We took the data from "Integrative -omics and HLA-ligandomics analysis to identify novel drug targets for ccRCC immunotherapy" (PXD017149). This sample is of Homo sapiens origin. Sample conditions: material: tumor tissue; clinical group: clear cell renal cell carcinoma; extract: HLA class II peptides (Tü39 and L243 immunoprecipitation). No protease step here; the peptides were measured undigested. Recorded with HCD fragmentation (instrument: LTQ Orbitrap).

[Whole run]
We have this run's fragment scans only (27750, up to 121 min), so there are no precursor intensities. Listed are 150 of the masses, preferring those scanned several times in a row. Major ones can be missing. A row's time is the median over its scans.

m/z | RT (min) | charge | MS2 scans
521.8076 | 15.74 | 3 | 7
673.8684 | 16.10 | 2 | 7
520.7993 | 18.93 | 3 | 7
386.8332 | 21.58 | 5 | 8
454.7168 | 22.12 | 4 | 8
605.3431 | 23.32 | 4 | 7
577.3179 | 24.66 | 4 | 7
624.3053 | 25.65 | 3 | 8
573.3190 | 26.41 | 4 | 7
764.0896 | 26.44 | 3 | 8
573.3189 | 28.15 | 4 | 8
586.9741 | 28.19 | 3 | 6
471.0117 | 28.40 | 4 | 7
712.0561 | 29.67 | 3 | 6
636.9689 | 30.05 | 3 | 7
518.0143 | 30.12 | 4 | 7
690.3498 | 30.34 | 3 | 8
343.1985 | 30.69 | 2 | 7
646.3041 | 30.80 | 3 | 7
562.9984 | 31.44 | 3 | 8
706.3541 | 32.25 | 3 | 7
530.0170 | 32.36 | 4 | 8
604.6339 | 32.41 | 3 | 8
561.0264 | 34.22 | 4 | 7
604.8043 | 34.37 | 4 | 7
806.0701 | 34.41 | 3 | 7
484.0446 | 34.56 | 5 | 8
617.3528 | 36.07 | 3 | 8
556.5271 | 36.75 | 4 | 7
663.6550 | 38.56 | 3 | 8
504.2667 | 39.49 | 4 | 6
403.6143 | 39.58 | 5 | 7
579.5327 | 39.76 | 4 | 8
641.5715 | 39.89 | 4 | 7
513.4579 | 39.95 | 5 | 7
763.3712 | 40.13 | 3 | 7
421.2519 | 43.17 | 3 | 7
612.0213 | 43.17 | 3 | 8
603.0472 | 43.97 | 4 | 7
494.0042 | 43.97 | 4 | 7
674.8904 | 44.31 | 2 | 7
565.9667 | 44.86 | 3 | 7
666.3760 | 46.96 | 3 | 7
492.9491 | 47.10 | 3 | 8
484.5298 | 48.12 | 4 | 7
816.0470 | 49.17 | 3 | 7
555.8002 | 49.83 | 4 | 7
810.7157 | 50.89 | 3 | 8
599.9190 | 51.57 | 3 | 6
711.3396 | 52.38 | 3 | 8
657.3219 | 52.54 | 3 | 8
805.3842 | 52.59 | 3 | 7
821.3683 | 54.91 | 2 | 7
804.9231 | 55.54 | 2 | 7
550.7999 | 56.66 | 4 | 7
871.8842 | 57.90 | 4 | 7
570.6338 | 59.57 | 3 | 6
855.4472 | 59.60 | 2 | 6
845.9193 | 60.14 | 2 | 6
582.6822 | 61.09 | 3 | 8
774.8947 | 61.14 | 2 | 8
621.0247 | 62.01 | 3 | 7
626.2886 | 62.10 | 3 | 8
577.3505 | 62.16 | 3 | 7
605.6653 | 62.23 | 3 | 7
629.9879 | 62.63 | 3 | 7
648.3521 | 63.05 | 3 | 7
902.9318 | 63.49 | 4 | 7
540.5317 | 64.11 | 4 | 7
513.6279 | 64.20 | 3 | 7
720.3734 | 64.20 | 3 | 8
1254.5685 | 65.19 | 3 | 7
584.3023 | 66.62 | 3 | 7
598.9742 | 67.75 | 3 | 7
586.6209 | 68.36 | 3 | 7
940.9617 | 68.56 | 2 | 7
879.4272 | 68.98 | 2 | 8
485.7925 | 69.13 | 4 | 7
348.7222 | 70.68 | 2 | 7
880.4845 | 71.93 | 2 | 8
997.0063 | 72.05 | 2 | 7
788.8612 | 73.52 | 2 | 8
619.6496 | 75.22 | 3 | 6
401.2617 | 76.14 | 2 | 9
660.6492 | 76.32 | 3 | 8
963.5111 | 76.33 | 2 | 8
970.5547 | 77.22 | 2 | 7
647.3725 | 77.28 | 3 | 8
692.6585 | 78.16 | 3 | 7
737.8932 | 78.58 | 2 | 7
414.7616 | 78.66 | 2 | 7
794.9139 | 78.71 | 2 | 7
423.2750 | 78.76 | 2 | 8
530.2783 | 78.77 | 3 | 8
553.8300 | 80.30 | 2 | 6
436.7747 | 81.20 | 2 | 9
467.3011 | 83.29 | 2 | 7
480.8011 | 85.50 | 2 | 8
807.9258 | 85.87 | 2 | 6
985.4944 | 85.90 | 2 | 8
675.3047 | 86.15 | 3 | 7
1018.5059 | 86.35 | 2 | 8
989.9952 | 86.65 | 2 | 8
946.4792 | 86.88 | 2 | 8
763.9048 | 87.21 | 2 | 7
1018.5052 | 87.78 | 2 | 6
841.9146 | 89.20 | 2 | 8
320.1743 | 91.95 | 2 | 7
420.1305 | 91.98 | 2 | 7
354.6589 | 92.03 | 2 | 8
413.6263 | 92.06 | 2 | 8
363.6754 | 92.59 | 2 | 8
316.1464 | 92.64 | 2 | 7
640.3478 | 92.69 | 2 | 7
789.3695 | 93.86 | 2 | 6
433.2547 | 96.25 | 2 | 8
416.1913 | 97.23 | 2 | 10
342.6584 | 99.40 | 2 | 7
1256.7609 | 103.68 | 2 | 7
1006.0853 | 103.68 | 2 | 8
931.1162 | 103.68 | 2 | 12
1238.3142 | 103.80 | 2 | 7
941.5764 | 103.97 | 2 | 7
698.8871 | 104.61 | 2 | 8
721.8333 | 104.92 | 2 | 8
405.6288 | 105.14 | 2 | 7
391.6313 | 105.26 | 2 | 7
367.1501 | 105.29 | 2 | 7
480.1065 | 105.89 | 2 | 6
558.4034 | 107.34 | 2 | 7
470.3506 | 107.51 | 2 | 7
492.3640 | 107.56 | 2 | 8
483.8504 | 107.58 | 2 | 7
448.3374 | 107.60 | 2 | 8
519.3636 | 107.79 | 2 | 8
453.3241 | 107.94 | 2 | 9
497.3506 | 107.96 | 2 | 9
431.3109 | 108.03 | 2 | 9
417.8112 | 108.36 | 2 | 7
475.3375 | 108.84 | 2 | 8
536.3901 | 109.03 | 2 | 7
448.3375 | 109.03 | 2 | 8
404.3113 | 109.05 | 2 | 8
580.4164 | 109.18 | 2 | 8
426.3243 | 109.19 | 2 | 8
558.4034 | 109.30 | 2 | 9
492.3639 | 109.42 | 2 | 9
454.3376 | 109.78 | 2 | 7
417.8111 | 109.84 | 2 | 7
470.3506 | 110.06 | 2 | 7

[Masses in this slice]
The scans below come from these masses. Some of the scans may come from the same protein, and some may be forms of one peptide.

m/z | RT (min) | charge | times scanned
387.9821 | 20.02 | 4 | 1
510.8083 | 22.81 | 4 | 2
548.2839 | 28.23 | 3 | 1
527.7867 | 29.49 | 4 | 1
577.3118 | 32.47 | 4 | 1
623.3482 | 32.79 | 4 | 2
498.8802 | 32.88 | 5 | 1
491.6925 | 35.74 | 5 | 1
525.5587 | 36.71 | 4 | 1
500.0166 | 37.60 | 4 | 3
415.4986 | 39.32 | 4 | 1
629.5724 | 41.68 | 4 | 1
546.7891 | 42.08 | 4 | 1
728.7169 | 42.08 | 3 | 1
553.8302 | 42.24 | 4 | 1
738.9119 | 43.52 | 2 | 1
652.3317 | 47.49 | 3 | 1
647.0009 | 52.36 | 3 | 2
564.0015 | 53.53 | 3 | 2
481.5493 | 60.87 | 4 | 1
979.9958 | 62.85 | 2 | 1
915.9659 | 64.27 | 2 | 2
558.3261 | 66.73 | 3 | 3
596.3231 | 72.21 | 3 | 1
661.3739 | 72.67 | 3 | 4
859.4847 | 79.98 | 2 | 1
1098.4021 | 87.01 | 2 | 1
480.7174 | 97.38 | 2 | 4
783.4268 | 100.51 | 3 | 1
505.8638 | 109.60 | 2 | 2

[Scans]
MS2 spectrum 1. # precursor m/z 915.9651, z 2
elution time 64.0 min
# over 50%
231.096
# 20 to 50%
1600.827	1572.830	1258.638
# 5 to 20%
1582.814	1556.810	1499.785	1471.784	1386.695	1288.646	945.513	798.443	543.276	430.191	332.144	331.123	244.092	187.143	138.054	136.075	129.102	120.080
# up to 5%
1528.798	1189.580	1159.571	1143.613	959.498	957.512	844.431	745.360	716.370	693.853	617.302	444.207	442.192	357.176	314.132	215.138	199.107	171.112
Ion assignments:
231.10  y2+ +PD
332.14  y3+ +T
1189.58  y10+
1288.65  y11+ +V
430.19  b4+
543.28  b5+ +I
798.44  b7+ +VR
945.51  b8+ +F
1143.61  b10+ +PT
1258.64  b11+ +D
1386.70  b12+ +Q
693.85  b12++
1499.79  b13+ +L
1600.83  b14+ +T
314.13  y3-H2O+
1582.81  b14-H2O+
1471.78  a13+
1572.83  a14+
171.11  int. PT-CO
187.14  int. LT-CO
199.11  int. PT
215.14  int. LT
244.09  int. NE
331.12  int. SNE
357.18  int. NEI
442.19  int. PTDQ
444.21  int. SNEI
120.08  imm. F
Proposed peptide: VSNEIVRFPTDQLTPD (very strong, 99%)
From: Myeloperoxidase (MPO, P05164)

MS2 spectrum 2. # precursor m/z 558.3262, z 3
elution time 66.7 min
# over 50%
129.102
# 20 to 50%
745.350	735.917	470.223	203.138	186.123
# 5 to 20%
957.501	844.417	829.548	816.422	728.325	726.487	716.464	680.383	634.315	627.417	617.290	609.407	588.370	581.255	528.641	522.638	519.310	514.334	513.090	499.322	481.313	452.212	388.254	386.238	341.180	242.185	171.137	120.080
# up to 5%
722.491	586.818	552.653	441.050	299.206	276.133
Ion assignments:
203.14  y2+ +LA
388.25  y4+ +GK
588.37  y6+ +SL
716.46  y7+ +K
829.55  y8+ +L
341.18  b3+ +(pyro)-QTK
470.22  b4+ +E
617.29  b5+ +F
745.35  b6+ +Q
844.42  b7+ +V
957.50  b8+ +L
586.82  b10++ +KS
735.92  b13++ +LGK
452.21  b4-H2O+
728.33  b6-NH3+
816.42  a7+
552.65  p-NH3+++
186.12  int. GK
242.19  int. LK
276.13  int. FQ
299.21  int. LGK
386.24  int. KSLG
120.08  imm. F
Proposed peptide: (pyro)-QTKEFQVLKSLGKLA (very strong, 99%)
From: Beta-galactoside alpha-2,6-sialyltransferase 1 (ST6GAL1, P15907)

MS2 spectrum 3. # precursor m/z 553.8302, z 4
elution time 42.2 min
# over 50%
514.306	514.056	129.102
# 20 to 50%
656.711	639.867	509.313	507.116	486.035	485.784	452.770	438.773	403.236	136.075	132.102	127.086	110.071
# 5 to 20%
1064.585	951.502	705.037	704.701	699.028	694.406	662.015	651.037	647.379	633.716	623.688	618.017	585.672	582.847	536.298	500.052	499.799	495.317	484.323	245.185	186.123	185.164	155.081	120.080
Ion assignments:
132.10  y1+ +I
245.19  y2+ +L
155.08  b2+ +GP
403.24  b8++
452.77  b9++ +V
509.31  b10++ +I
582.85  b11++ +F
639.87  b12++ +N
585.67  b16+++
623.69  b17+++ +N
656.71  b18+++ +V
694.41  b19+++ +L
127.09  a2+
110.07  imm. H
120.08  imm. F
136.08  imm. Y
Proposed peptide: GPGTKKVHVIFNYKGKNVLI (very strong, 99%)
From: Calreticulin (CALR, P27797)

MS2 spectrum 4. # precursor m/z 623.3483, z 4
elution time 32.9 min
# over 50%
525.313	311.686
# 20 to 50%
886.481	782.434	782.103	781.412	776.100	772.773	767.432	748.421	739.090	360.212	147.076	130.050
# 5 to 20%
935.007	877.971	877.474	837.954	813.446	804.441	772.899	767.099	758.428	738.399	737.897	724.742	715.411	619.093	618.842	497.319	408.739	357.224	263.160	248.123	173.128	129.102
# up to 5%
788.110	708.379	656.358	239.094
Ion assignments:
147.08  y1+ +Q
248.12  y2+ +T
737.90  y15++
781.41  y16++ +S
837.95  y17++ +I
886.48  y18++ +P
935.01  y19++ +P
357.22  b3+ +SLR
525.31  b5+ +PA
263.16  b5++
311.69  b6++ +P
360.21  b7++ +P
408.74  b8++ +P
724.74  b22+++
748.42  b23+++ +A
782.10  b24+++ +T
130.05  y1-NH3+
772.90  y16-NH3++
877.47  y18-H2O++
877.97  y18-NH3++
173.13  a2+
497.32  a5+
618.84  p-H2O++++
619.09  p-NH3++++
738.40  y15++ 13C
782.43  b24+++ 13C
Proposed peptide: SLRPAPPPISGGGYRARPAKAAATQ (strong, 90%)

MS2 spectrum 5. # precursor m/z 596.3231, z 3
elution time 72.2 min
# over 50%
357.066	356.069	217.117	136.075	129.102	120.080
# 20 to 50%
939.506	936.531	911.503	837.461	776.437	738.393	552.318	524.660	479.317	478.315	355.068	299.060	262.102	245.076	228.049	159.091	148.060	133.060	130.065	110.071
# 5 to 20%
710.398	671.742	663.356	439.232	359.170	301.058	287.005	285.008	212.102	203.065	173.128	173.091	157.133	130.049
Ion assignments:
148.06  y1+ +E
262.10  y2+ +N
439.23  b3+ +KYF
552.32  b4+ +L
738.39  b5+ +W
837.46  b6+ +V
936.53  b7+ +V
130.05  y1-H2O+
245.08  y2-NH3+
710.40  a5+
120.08  imm. F
136.08  imm. Y
159.09  imm. W
Proposed peptide: KYFLWVVKFNSLNE (very strong, 99%)
From: Growth factor receptor-bound protein 2 (GRB2, P62993)

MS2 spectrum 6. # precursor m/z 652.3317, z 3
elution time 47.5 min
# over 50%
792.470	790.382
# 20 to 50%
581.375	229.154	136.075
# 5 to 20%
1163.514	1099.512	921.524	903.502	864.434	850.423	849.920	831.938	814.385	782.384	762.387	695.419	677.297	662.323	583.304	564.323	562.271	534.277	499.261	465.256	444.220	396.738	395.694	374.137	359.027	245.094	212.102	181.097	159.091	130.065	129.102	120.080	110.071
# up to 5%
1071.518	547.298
Ion assignments:
229.15  y2+ +PL
581.38  y5+ +PRV
695.42  y6+ +N
792.47  y7+ +P
396.74  y7++
583.30  y10++ +PM(ox)E
499.26  b4+
662.32  b5+ +Y
790.38  b6+ +Q
395.69  b6++
444.22  b7++ +P
1163.51  b9+ +M(ox)E
814.39  b13++
903.50  y8-H2O+
1099.51  b9-CH4SO+
762.39  a6+
212.10  int. PN
245.09  int. PM(ox)
374.14  int. PM(ox)E
465.26  int. PNPR
562.27  int. NRYQ
564.32  int. PNPRV
136.08  imm. Y
Proposed peptide: LDNRYQPM(ox)EPNPRVPL (very strong, 99%)
From: Myeloperoxidase (MPO, P05164)

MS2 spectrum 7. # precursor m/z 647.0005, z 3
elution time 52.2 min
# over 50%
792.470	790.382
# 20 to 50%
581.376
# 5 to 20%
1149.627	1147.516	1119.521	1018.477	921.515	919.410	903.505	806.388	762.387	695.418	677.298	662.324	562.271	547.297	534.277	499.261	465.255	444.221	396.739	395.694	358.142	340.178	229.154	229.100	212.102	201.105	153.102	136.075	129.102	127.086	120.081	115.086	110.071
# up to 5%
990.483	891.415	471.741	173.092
Against scan 6, this peptide measures about 15.99 Da lighter. Recurring here: scan 6's b6+, b6++, b7++, y2+, y5+, y6+, y7+ and y7++. Shifted by that mass, divided by the ion's charge: that scan's b9+ to 1147.52, b13++ to 806.39.
Ion assignments:
229.15  y2+ +PL
581.38  y5+ +PRV
695.42  y6+ +N
792.47  y7+ +P
396.74  y7++
921.52  y8+ +E
499.26  b4+
662.32  b5+ +Y
790.38  b6+ +Q
395.69  b6++
444.22  b7++ +P
1018.48  b8+ +M
1147.52  b9+ +E
806.39  b13++
903.51  y8-H2O+
762.39  a6+
990.48  a8+
1119.52  a9+
201.11  int. PM-CO
212.10  int. PN
229.10  int. PM
358.14  int. PME
465.26  int. PNPR
562.27  int. NRYQ
136.08  imm. Y
Proposed peptide: LDNRYQPMEPNPRVPL (very strong, 99%)
From: Myeloperoxidase (MPO, P05164)

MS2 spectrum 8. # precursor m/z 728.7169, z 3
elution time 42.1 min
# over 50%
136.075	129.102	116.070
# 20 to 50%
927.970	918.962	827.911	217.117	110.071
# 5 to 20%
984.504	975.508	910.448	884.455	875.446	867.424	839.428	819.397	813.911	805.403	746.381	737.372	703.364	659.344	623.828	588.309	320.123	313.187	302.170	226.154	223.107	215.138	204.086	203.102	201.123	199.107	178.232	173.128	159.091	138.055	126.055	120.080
Ion assignments:
116.07  y1+ +P
217.12  y2+ +T
226.15  b2+ +KP
313.19  b3+ +S
884.46  b8+
588.31  b10++ +KY
623.83  b11++ +A
659.34  b12++ +A
746.38  b14++ +SS
827.91  b15++ +Y
927.97  b17++ +LS
984.50  b18++ +L
199.11  y2-H2O+
867.42  b8-NH3+
737.37  b14-H2O++
819.40  b15-NH3++
875.45  b16-H2O++
918.96  b17-H2O++
975.51  b18-H2O++
173.13  int. LS-CO
201.12  int. LS
215.14  int. LT
302.17  int. SLT
136.08  imm. Y
Proposed peptide: KPSKQSNNKYAASSYLSLTP (very strong, 99%)
From: Immunoglobulin lambda-1 light chain (P0DOX8) (or a close relative)

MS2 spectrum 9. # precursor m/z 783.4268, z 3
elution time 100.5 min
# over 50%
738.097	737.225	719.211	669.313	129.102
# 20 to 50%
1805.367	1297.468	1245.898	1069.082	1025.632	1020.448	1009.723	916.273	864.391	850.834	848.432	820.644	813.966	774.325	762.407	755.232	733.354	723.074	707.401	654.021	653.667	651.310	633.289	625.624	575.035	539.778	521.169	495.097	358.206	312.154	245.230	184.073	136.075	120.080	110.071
Ion assignments: no ion series assigned
Proposed peptide: no peptide assigned

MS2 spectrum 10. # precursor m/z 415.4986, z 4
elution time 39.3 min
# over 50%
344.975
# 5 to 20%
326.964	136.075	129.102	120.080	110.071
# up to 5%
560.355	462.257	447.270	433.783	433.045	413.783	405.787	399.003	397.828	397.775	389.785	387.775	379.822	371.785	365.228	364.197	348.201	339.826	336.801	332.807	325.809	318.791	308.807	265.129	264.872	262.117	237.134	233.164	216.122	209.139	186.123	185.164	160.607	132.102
Ion assignments:
132.10  y1+ +L
365.23  b3+ +KVH
348.20  b3-NH3+
447.27  b4-NH3+
560.36  b5-NH3+
110.07  imm. H
120.08  imm. F
136.08  imm. Y
Proposed peptide: KVHVIFNYKGKNVL (weak, 60%)
From: Calreticulin (CALR, P27797), if the peptide is right

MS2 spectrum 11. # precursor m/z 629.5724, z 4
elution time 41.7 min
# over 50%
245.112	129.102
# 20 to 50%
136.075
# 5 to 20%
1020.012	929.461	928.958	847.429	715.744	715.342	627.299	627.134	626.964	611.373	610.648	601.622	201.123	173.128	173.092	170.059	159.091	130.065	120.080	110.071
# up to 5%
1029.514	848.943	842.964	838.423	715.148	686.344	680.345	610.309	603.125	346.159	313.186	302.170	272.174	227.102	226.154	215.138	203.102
Ion assignments:
245.11  y2+ +PE
346.16  y3+ +T
203.10  b2+ +TT
847.43  b16++
928.96  b17++ +Y
686.34  b19+++ +LS
227.10  y2-H2O+
313.19  b3-H2O+
838.42  b16-H2O++
1020.01  b19-H2O++
173.13  int. LS-CO
201.12  int. LS
215.14  int. LT
226.15  int. KP
302.17  int. SLT
136.08  imm. Y
929.46  b17++ 13C
Proposed peptide: TTKPSKQSNNKYAASSYLSLTPE (strong, 90%)
From: Immunoglobulin lambda-1 light chain (P0DOX8) (or a close relative)

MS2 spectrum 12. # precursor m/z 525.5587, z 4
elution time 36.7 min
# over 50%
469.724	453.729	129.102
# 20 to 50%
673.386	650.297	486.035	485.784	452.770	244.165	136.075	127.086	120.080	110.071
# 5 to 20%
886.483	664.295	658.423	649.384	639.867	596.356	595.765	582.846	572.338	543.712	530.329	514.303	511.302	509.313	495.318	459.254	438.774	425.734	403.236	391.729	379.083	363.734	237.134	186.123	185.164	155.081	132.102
Relative to scan 3, this peptide measures about 113.09 Da lighter. Recurring here: that scan's b2+, b8++, b9++, b10++, b11++, b12++ and y1+.
Ion assignments:
132.10  y1+ +L
530.33  y5+
658.42  y6+ +K
596.36  y15+++
511.30  y18++++ +PGT
155.08  b2+ +GP
403.24  b8++
452.77  b9++ +V
509.31  b10++ +I
582.85  b11++ +F
639.87  b12++ +N
127.09  a2+
110.07  imm. H
120.08  imm. F
136.08  imm. Y
Proposed peptide: GPGTKKVHVIFNYKGKNVL (very strong, 99%)
From: Calreticulin (CALR, P27797)

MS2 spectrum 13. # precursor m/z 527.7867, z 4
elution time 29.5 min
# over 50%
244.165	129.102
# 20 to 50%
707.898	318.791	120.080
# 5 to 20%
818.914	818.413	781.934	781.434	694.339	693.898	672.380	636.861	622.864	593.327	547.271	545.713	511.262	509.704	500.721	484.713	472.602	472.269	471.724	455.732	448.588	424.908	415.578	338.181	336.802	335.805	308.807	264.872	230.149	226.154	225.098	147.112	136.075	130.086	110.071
Ion assignments:
147.11  y1+ +K
244.17  y2+ +P
547.27  y5+ +TSD
694.34  y6+ +F
230.15  b2+ +TK
636.86  b11++
424.91  b11+++
672.38  b12++ +A
448.59  b12+++
707.90  b13++ +A
472.27  b13+++
781.43  b14++ +F
129.10  y1-H2O+
130.09  y1-NH3+
226.15  y2-H2O+
225.10  int. SH
338.18  int. SHI
110.07  imm. H
120.08  imm. F
472.60  b13+++ 13C
781.93  b14++ 13C
Proposed peptide: TKSHIEIIRGHAAFTSDPK (strong, 90%)
From: Glutathione reductase, mitochondrial (GSR, P00390)

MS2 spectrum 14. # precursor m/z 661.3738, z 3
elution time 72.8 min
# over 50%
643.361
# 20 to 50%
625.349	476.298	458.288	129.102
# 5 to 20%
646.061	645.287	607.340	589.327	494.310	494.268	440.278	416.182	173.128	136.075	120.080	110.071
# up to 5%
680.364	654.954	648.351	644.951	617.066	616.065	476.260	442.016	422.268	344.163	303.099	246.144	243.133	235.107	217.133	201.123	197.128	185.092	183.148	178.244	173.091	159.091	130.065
Ion assignments: no ion series assigned
Proposed peptide: not identified

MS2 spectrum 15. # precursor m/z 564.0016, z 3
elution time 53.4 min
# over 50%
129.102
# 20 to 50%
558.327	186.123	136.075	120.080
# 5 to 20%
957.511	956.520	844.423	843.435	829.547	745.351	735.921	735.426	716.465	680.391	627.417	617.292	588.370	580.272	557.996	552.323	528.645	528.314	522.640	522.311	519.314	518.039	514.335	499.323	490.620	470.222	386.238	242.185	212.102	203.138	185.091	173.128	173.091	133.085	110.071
Against scan 2, the neutral mass is about 17.03 Da heavier. Recurring here: that scan's y2+, y6+, y7+ and y8+.
Ion assignments:
203.14  y2+ +LA
588.37  y6+
716.47  y7+ +K
829.55  y8+ +L
212.10  b2-H2O+
470.22  b4-NH3+
617.29  b5-NH3+
745.35  b6-NH3+
843.44  b7-H2O+
844.42  b7-NH3+
956.52  b8-H2O+
735.43  b13-H2O++
735.92  b13-NH3++
558.00  p-H2O+++
558.33  p-NH3+++
186.12  int. GK
242.19  int. LK
386.24  int. KSLG
120.08  imm. F
Proposed peptide: QTKEFQVLKSLGKLA (strong, 90%)
From: Beta-galactoside alpha-2,6-sialyltransferase 1 (ST6GAL1, P15907)

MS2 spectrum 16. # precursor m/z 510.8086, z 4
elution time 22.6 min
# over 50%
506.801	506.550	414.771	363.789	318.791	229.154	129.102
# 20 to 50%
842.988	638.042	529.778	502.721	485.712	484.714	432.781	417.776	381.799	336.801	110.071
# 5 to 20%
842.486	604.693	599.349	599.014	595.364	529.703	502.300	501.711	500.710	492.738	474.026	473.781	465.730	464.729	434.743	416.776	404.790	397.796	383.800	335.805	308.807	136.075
Ion assignments:
229.15  y2+ +PL
638.04  y15+++
842.49  b13++
604.69  b14+++ +K
502.30  y4-H2O+
506.55  p-NH3++++
136.08  imm. Y
506.80  p-NH3++++ 13C
842.99  b13++ 13C
Proposed peptide: KENLRKFYKGKKYKPL (weak, 60%)
From: Large ribosomal subunit protein uL29 (RPL35, P42766), if the peptide is right

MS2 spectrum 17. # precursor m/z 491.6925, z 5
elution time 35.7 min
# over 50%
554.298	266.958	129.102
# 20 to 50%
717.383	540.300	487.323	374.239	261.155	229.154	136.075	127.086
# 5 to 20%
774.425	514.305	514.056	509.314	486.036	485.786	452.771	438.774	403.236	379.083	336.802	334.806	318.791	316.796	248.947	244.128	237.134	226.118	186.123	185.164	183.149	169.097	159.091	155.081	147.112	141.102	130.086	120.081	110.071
Compared with scan 3, the neutral mass is about 242.13 Da heavier. Recurring here: that scan's b2+, b8++, b9++ and b10++. Moved by the same mass: that scan's y1+ to 374.24 (y3+ here), y2+ to 487.32 (y4+ here).
Ion assignments:
147.11  y1+ +K
261.16  y2+ +N
374.24  y3+ +I
487.32  y4+ +L
155.08  b2+ +GP
403.24  b8++
452.77  b9++ +V
509.31  b10++ +I
129.10  y1-H2O+
130.09  y1-NH3+
244.13  y2-NH3+
127.09  a2+
110.07  imm. H
120.08  imm. F
136.08  imm. Y
Proposed peptide: GPGTKKVHVIFNYKGKNVLINK (strong, 90%)
From: Calreticulin (CALR, P27797)

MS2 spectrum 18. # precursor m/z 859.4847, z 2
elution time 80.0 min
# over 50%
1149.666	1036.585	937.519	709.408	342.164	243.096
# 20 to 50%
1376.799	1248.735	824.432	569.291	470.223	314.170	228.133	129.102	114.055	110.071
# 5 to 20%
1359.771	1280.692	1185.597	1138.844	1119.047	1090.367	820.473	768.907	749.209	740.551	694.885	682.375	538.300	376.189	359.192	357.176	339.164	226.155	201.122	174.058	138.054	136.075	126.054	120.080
Ion assignments:
709.41  y7+
824.43  y8+ +D
937.52  y9+ +L
1036.59  y10+ +V
1149.67  y11+ +L
1248.74  y12+ +V
1376.80  y13+ +Q
114.06  b1+ +(ac)-A
243.10  b2+ +E
342.16  b3+ +V
470.22  b4+ +Q
569.29  b5+ +V
682.38  b6+ +L
1359.77  y13-NH3+
314.17  a3+
228.13  int. VQ
339.16  int. EVQ-H2O
357.18  int. EVQ
110.07  imm. H
Proposed peptide: (ac)-AEVQVLVLDGRGHLLG (very strong, 99%)
From: Large ribosomal subunit protein uL13 (RPL13A, P40429)

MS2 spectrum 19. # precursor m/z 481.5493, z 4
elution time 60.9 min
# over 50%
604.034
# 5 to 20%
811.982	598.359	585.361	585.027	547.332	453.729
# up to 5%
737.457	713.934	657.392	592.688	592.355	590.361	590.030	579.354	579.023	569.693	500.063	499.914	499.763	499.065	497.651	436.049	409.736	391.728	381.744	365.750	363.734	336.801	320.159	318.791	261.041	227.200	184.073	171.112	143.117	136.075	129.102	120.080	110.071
Ion assignments:
320.16  y3+ +PFG
657.39  y12++
713.93  y13++ +I
547.33  y15+++ +GR
585.03  y16+++ +L
604.03  y17+++ +G
171.11  b2+ +IG
811.98  y15-NH3++
143.12  a2+
120.08  imm. F
585.36  y16+++ 13C
Proposed peptide: IGLGRIGQAIARRLKPFG (strong, 90%)
From: Glyoxylate reductase/hydroxypyruvate reductase (GRHPR, Q9UBQ7)

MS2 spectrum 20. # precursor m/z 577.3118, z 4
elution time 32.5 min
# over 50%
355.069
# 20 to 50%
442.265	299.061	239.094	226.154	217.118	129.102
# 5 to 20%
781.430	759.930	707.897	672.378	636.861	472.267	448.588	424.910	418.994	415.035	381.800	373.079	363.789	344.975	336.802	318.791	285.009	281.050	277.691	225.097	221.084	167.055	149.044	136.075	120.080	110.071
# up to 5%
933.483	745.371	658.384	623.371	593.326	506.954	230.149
Relative to scan 13, this peptide measures about 198.10 Da heavier. The peaks in common include that scan's b2+, b11++, b11+++, b12++, b12+++, b13++, b13+++ and b14++. Shifted by that mass: that scan's y2+ to 442.27 (y4+ here), y5+ to 745.37 (y7+ here).
Ion assignments:
217.12  y2+ +PT
442.27  y4+ +PK
745.37  y7+ +TSD
230.15  b2+ +TK
636.86  b11++
424.91  b11+++
672.38  b12++ +A
448.59  b12+++
707.90  b13++ +A
472.27  b13+++
781.43  b14++ +F
110.07  imm. H
120.08  imm. F
Proposed peptide: TKSHIEIIRGHAAFTSDPKPT (strong, 90%)
From: Glutathione reductase, mitochondrial (GSR, P00390)

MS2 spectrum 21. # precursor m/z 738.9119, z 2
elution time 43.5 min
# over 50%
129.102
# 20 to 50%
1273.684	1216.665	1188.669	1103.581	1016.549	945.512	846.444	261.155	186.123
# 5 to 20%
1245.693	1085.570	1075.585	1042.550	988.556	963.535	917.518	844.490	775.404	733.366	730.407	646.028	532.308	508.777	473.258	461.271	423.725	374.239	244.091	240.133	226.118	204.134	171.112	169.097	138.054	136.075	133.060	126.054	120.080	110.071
Ion assignments:
204.13  y2+ +KG
261.16  y3+ +G
374.24  y4+ +L
461.27  y5+ +S
532.31  y6+ +A
775.40  b7+
846.44  b8+ +A
423.73  b8++
945.51  b9+ +V
473.26  b9++
1016.55  b10+ +A
508.78  b10++
1103.58  b11+ +S
1216.67  b12+ +L
1273.68  b13+ +G
186.12  y2-H2O+
1085.57  b11-H2O+
917.52  a9+
988.56  a10+
1075.59  a11+
1188.67  a12+
1245.69  a13+
171.11  int. AV
136.08  imm. Y
Proposed peptide: GPRSYTIAVASLGKG (very strong, 99%)
From: Alpha-galactosidase A (GLA, P06280)

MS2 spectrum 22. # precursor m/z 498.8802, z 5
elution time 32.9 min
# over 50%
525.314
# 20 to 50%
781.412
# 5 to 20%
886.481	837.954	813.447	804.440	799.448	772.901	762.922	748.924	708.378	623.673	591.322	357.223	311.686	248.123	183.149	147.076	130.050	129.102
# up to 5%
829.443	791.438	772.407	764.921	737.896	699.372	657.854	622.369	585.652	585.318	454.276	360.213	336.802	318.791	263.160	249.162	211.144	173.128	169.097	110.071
The same neutral mass as scan 4, at another charge and at about the same time. The peaks in common include scan 4's b6++, b7++, y1+, y2+, y15++, y16++, y17++ and y18++.
Ion assignments:
147.08  y1+ +Q
248.12  y2+ +T
737.90  y15++
781.41  y16++ +S
837.95  y17++ +I
886.48  y18++ +P
591.32  y18+++
623.67  y19+++ +P
357.22  b3+ +SLR
454.28  b4+ +P
525.31  b5+ +A
263.16  b5++
622.37  b6+ +P
311.69  b6++
360.21  b7++ +P
130.05  y1-NH3+
772.41  y16-H2O++
772.90  y16-NH3++
829.44  y17-NH3++
799.45  b8-NH3+
585.32  b13-H2O++
173.13  a2+
169.10  int. PA
183.15  int. PI-CO
211.14  int. PI
Proposed peptide: SLRPAPPPISGGGYRARPAKAAATQ (strong, 90%)

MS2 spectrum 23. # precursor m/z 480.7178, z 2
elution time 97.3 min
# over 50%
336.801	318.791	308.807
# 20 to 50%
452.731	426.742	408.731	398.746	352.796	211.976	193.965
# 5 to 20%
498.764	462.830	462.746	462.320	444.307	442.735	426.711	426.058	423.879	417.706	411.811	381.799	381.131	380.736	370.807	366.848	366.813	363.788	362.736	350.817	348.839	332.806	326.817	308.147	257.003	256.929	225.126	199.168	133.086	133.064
Ion assignments: no ion series assigned
Proposed peptide: unassigned

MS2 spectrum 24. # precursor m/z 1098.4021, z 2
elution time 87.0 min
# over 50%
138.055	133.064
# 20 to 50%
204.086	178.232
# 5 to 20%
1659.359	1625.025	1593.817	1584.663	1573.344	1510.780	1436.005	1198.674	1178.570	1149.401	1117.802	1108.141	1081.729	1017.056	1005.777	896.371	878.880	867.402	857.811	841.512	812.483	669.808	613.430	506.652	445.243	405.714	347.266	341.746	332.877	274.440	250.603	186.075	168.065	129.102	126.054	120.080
Ion assignments: no ion series assigned
Proposed peptide: no confident match

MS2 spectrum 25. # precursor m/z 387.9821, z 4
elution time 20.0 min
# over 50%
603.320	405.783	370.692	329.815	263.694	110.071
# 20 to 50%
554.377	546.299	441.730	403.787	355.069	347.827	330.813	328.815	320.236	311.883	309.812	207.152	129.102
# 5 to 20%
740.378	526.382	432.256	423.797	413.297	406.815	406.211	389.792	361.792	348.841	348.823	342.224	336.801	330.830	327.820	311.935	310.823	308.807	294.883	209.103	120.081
Ion assignments:
432.26  y4+
546.30  y5+ +N
603.32  y6+ +G
740.38  y7+ +H
370.69  y7++
406.21  y8++ +A
441.73  y9++ +A
342.22  b3+ +GKR
554.38  b5+ +VL
526.38  a5+
110.07  imm. H
Proposed peptide: GKRVLIAAHGNSLRG (very strong, 99%)
From: Phosphoglycerate mutase 1 (PGAM1, P18669) (or a close relative)

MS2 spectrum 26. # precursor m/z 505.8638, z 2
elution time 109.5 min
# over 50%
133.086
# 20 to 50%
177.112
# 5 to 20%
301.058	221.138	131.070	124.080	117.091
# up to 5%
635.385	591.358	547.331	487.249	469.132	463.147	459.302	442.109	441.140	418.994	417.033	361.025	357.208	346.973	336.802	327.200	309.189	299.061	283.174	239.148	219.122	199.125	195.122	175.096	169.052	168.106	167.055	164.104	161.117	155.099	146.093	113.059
Ion assignments: no ion series assigned
Proposed peptide: none found

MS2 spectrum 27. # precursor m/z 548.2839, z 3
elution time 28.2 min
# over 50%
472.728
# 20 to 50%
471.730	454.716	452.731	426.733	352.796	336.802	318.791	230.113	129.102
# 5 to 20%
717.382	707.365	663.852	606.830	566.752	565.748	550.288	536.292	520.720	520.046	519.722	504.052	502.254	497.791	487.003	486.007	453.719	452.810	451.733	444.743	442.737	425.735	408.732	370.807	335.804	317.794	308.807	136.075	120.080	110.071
Ion assignments:
230.11  y3+ +PGG
550.29  b9++
606.83  b10++ +I
663.85  b11++ +N
707.37  b12++ +S
110.07  imm. H
136.08  imm. Y
Proposed peptide: SNKKPIHMYINSPGG (strong, 90%)
From: ATP-dependent Clp protease proteolytic subunit, mitochondrial (CLPP, Q16740)

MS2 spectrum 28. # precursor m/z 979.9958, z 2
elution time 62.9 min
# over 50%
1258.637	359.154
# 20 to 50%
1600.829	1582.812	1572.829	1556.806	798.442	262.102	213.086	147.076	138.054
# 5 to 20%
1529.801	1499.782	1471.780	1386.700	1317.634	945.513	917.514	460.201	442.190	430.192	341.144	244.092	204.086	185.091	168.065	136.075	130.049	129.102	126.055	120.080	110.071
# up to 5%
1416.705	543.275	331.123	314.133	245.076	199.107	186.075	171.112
Against scan 1, the neutral mass is about 128.06 Da heavier. The peaks in common include that scan's b4+, b5+, b7+, b8+, b11+, b12+, b13+ and b14+. Shifted by that mass: scan 1's y2+ to 359.15 (y3+ here), y3+ to 460.20 (y4+ here), y10+ to 1317.63 (y11+ here), y11+ to 1416.71 (y12+ here).
Ion assignments:
147.08  y1+ +Q
262.10  y2+ +D
359.15  y3+ +P
460.20  y4+ +T
1317.63  y11+
1416.71  y12+ +V
1529.80  y13+ +I
430.19  b4+
543.28  b5+ +I
798.44  b7+ +VR
945.51  b8+ +F
1258.64  b11+ +PTD
1386.70  b12+ +Q
1499.78  b13+ +L
1600.83  b14+ +T
130.05  y1-NH3+
244.09  y2-H2O+
245.08  y2-NH3+
341.14  y3-H2O+
442.19  y4-H2O+
1582.81  b14-H2O+
917.51  a8+
1471.78  a13+
1572.83  a14+
171.11  int. PT-CO
185.09  int. PD-CO
199.11  int. PT
213.09  int. PD
314.13  int. PTD
331.12  int. SNE
120.08  imm. F
Proposed peptide: VSNEIVRFPTDQLTPDQ (very strong, 99%)
From: Myeloperoxidase (MPO, P05164)

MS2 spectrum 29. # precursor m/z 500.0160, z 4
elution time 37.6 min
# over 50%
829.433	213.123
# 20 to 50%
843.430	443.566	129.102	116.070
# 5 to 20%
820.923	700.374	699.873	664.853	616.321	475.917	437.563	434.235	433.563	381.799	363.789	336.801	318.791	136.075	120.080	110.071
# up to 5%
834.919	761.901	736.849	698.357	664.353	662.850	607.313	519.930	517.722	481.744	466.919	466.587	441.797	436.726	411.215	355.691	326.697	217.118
Ion assignments:
116.07  y1+ +P
213.12  y2+ +P
436.73  y15++++
616.32  b10++
411.22  b10+++
443.57  b11+++ +P
475.92  b12+++ +P
761.90  b13++ +P
843.43  b14++ +Y
355.69  b6-H2O++
607.31  b10-H2O++
834.92  b14-NH3++
698.36  int. PYRSPP
136.08  imm. Y
Proposed peptide: RPKNMTPYRSPPPYVPP (strong, 90%)
From: Dystroglycan 1 (DAG1, Q14118)

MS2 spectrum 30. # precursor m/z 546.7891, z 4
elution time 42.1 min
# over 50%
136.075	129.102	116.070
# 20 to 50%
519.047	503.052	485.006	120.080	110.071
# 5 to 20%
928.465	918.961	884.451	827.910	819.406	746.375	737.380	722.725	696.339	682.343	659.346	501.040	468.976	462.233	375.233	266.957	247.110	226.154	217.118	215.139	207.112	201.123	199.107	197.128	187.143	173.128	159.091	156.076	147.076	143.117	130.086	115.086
The same neutral mass as scan 8, at another charge and at about the same time. Recurring here: that scan's b2+, b8+, b12++, b14++, b15++, y1+ and y2+.
Ion assignments:
116.07  y1+ +P
217.12  y2+ +T
226.15  b2+ +KP
884.45  b8+
659.35  b12++
746.38  b14++ +SS
827.91  b15++ +Y
199.11  y2-H2O+
737.38  b14-H2O++
918.96  b17-H2O++
136.08  imm. Y
Proposed peptide: KPSKQSNNKYAASSYLSLTP (strong, 90%)
From: Immunoglobulin lambda-1 light chain (P0DOX8) (or a close relative)

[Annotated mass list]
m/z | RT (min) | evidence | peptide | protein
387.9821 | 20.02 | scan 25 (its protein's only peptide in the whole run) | GKRVLIAAHGNSLRG | PGAM1 (or a close relative) (rests on one peptide)
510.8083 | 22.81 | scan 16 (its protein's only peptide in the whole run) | KENLRKFYKGKKYKPL (uncertain) | RPL35, if the peptide is right (rests on one peptide)
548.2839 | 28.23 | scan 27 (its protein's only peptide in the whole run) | SNKKPIHMYINSPGG | CLPP (rests on one peptide)
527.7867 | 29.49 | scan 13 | TKSHIEIIRGHAAFTSDPK | GSR
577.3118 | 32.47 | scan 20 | TKSHIEIIRGHAAFTSDPKPT | GSR
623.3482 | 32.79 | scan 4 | SLRPAPPPISGGGYRARPAKAAATQ | -
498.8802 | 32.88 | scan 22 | SLRPAPPPISGGGYRARPAKAAATQ | -
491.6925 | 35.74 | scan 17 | GPGTKKVHVIFNYKGKNVLINK | CALR
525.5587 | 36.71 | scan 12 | GPGTKKVHVIFNYKGKNVL | CALR
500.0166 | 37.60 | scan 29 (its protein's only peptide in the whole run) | RPKNMTPYRSPPPYVPP | DAG1 (rests on one peptide)
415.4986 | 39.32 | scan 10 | KVHVIFNYKGKNVL (uncertain) | CALR, if the peptide is right
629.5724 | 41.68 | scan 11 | TTKPSKQSNNKYAASSYLSLTPE | Immunoglobulin lambda-1 light chain (P0DOX8) (or a close relative)
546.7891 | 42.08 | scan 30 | KPSKQSNNKYAASSYLSLTP | Immunoglobulin lambda-1 light chain (P0DOX8) (or a close relative)
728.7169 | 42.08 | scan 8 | KPSKQSNNKYAASSYLSLTP | Immunoglobulin lambda-1 light chain (P0DOX8) (or a close relative)
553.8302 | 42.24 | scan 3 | GPGTKKVHVIFNYKGKNVLI | CALR
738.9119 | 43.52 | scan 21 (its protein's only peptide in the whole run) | GPRSYTIAVASLGKG | GLA (rests on one peptide)
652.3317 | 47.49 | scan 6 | LDNRYQPM(ox)EPNPRVPL | MPO
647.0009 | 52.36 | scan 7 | LDNRYQPMEPNPRVPL | MPO
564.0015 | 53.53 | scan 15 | QTKEFQVLKSLGKLA | ST6GAL1
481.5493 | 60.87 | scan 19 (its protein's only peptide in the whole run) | IGLGRIGQAIARRLKPFG | GRHPR (rests on one peptide)
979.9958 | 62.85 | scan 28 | VSNEIVRFPTDQLTPDQ | MPO
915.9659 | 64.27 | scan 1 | VSNEIVRFPTDQLTPD | MPO
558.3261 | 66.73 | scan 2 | (pyro)-QTKEFQVLKSLGKLA | ST6GAL1
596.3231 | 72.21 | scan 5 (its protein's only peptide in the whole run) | KYFLWVVKFNSLNE | GRB2 (rests on one peptide)
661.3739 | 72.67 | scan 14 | not assigned | -
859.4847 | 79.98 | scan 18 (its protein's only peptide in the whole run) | (ac)-AEVQVLVLDGRGHLLG | RPL13A (rests on one peptide)
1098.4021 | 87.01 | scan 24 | not assigned | -
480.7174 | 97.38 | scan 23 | not assigned | -
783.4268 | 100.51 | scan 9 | not assigned | -
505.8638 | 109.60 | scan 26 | not assigned | -

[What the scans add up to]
- Scans 1, 6, 7 and 28: 3 peptides of Myeloperoxidase (MPO, P05164). These scans cover residues 230-246 and 512-527 of its 745 residues.
- Scans 3, 12 and 17: 3 peptides of Calreticulin (CALR, P27797). These scans cover residues 138-159 of its 417 residues. Scan 10 may belong here too.
- Scans 8, 11 and 30: 2 peptides of Immunoglobulin lambda-1 light chain (P0DOX8). These scans cover residues 165-187 of its 216 residues. Each could also come from a close relative.
- Scans 13 and 20: 2 peptides of Glutathione reductase, mitochondrial (GSR, P00390). These scans cover residues 163-183 of its 522 residues.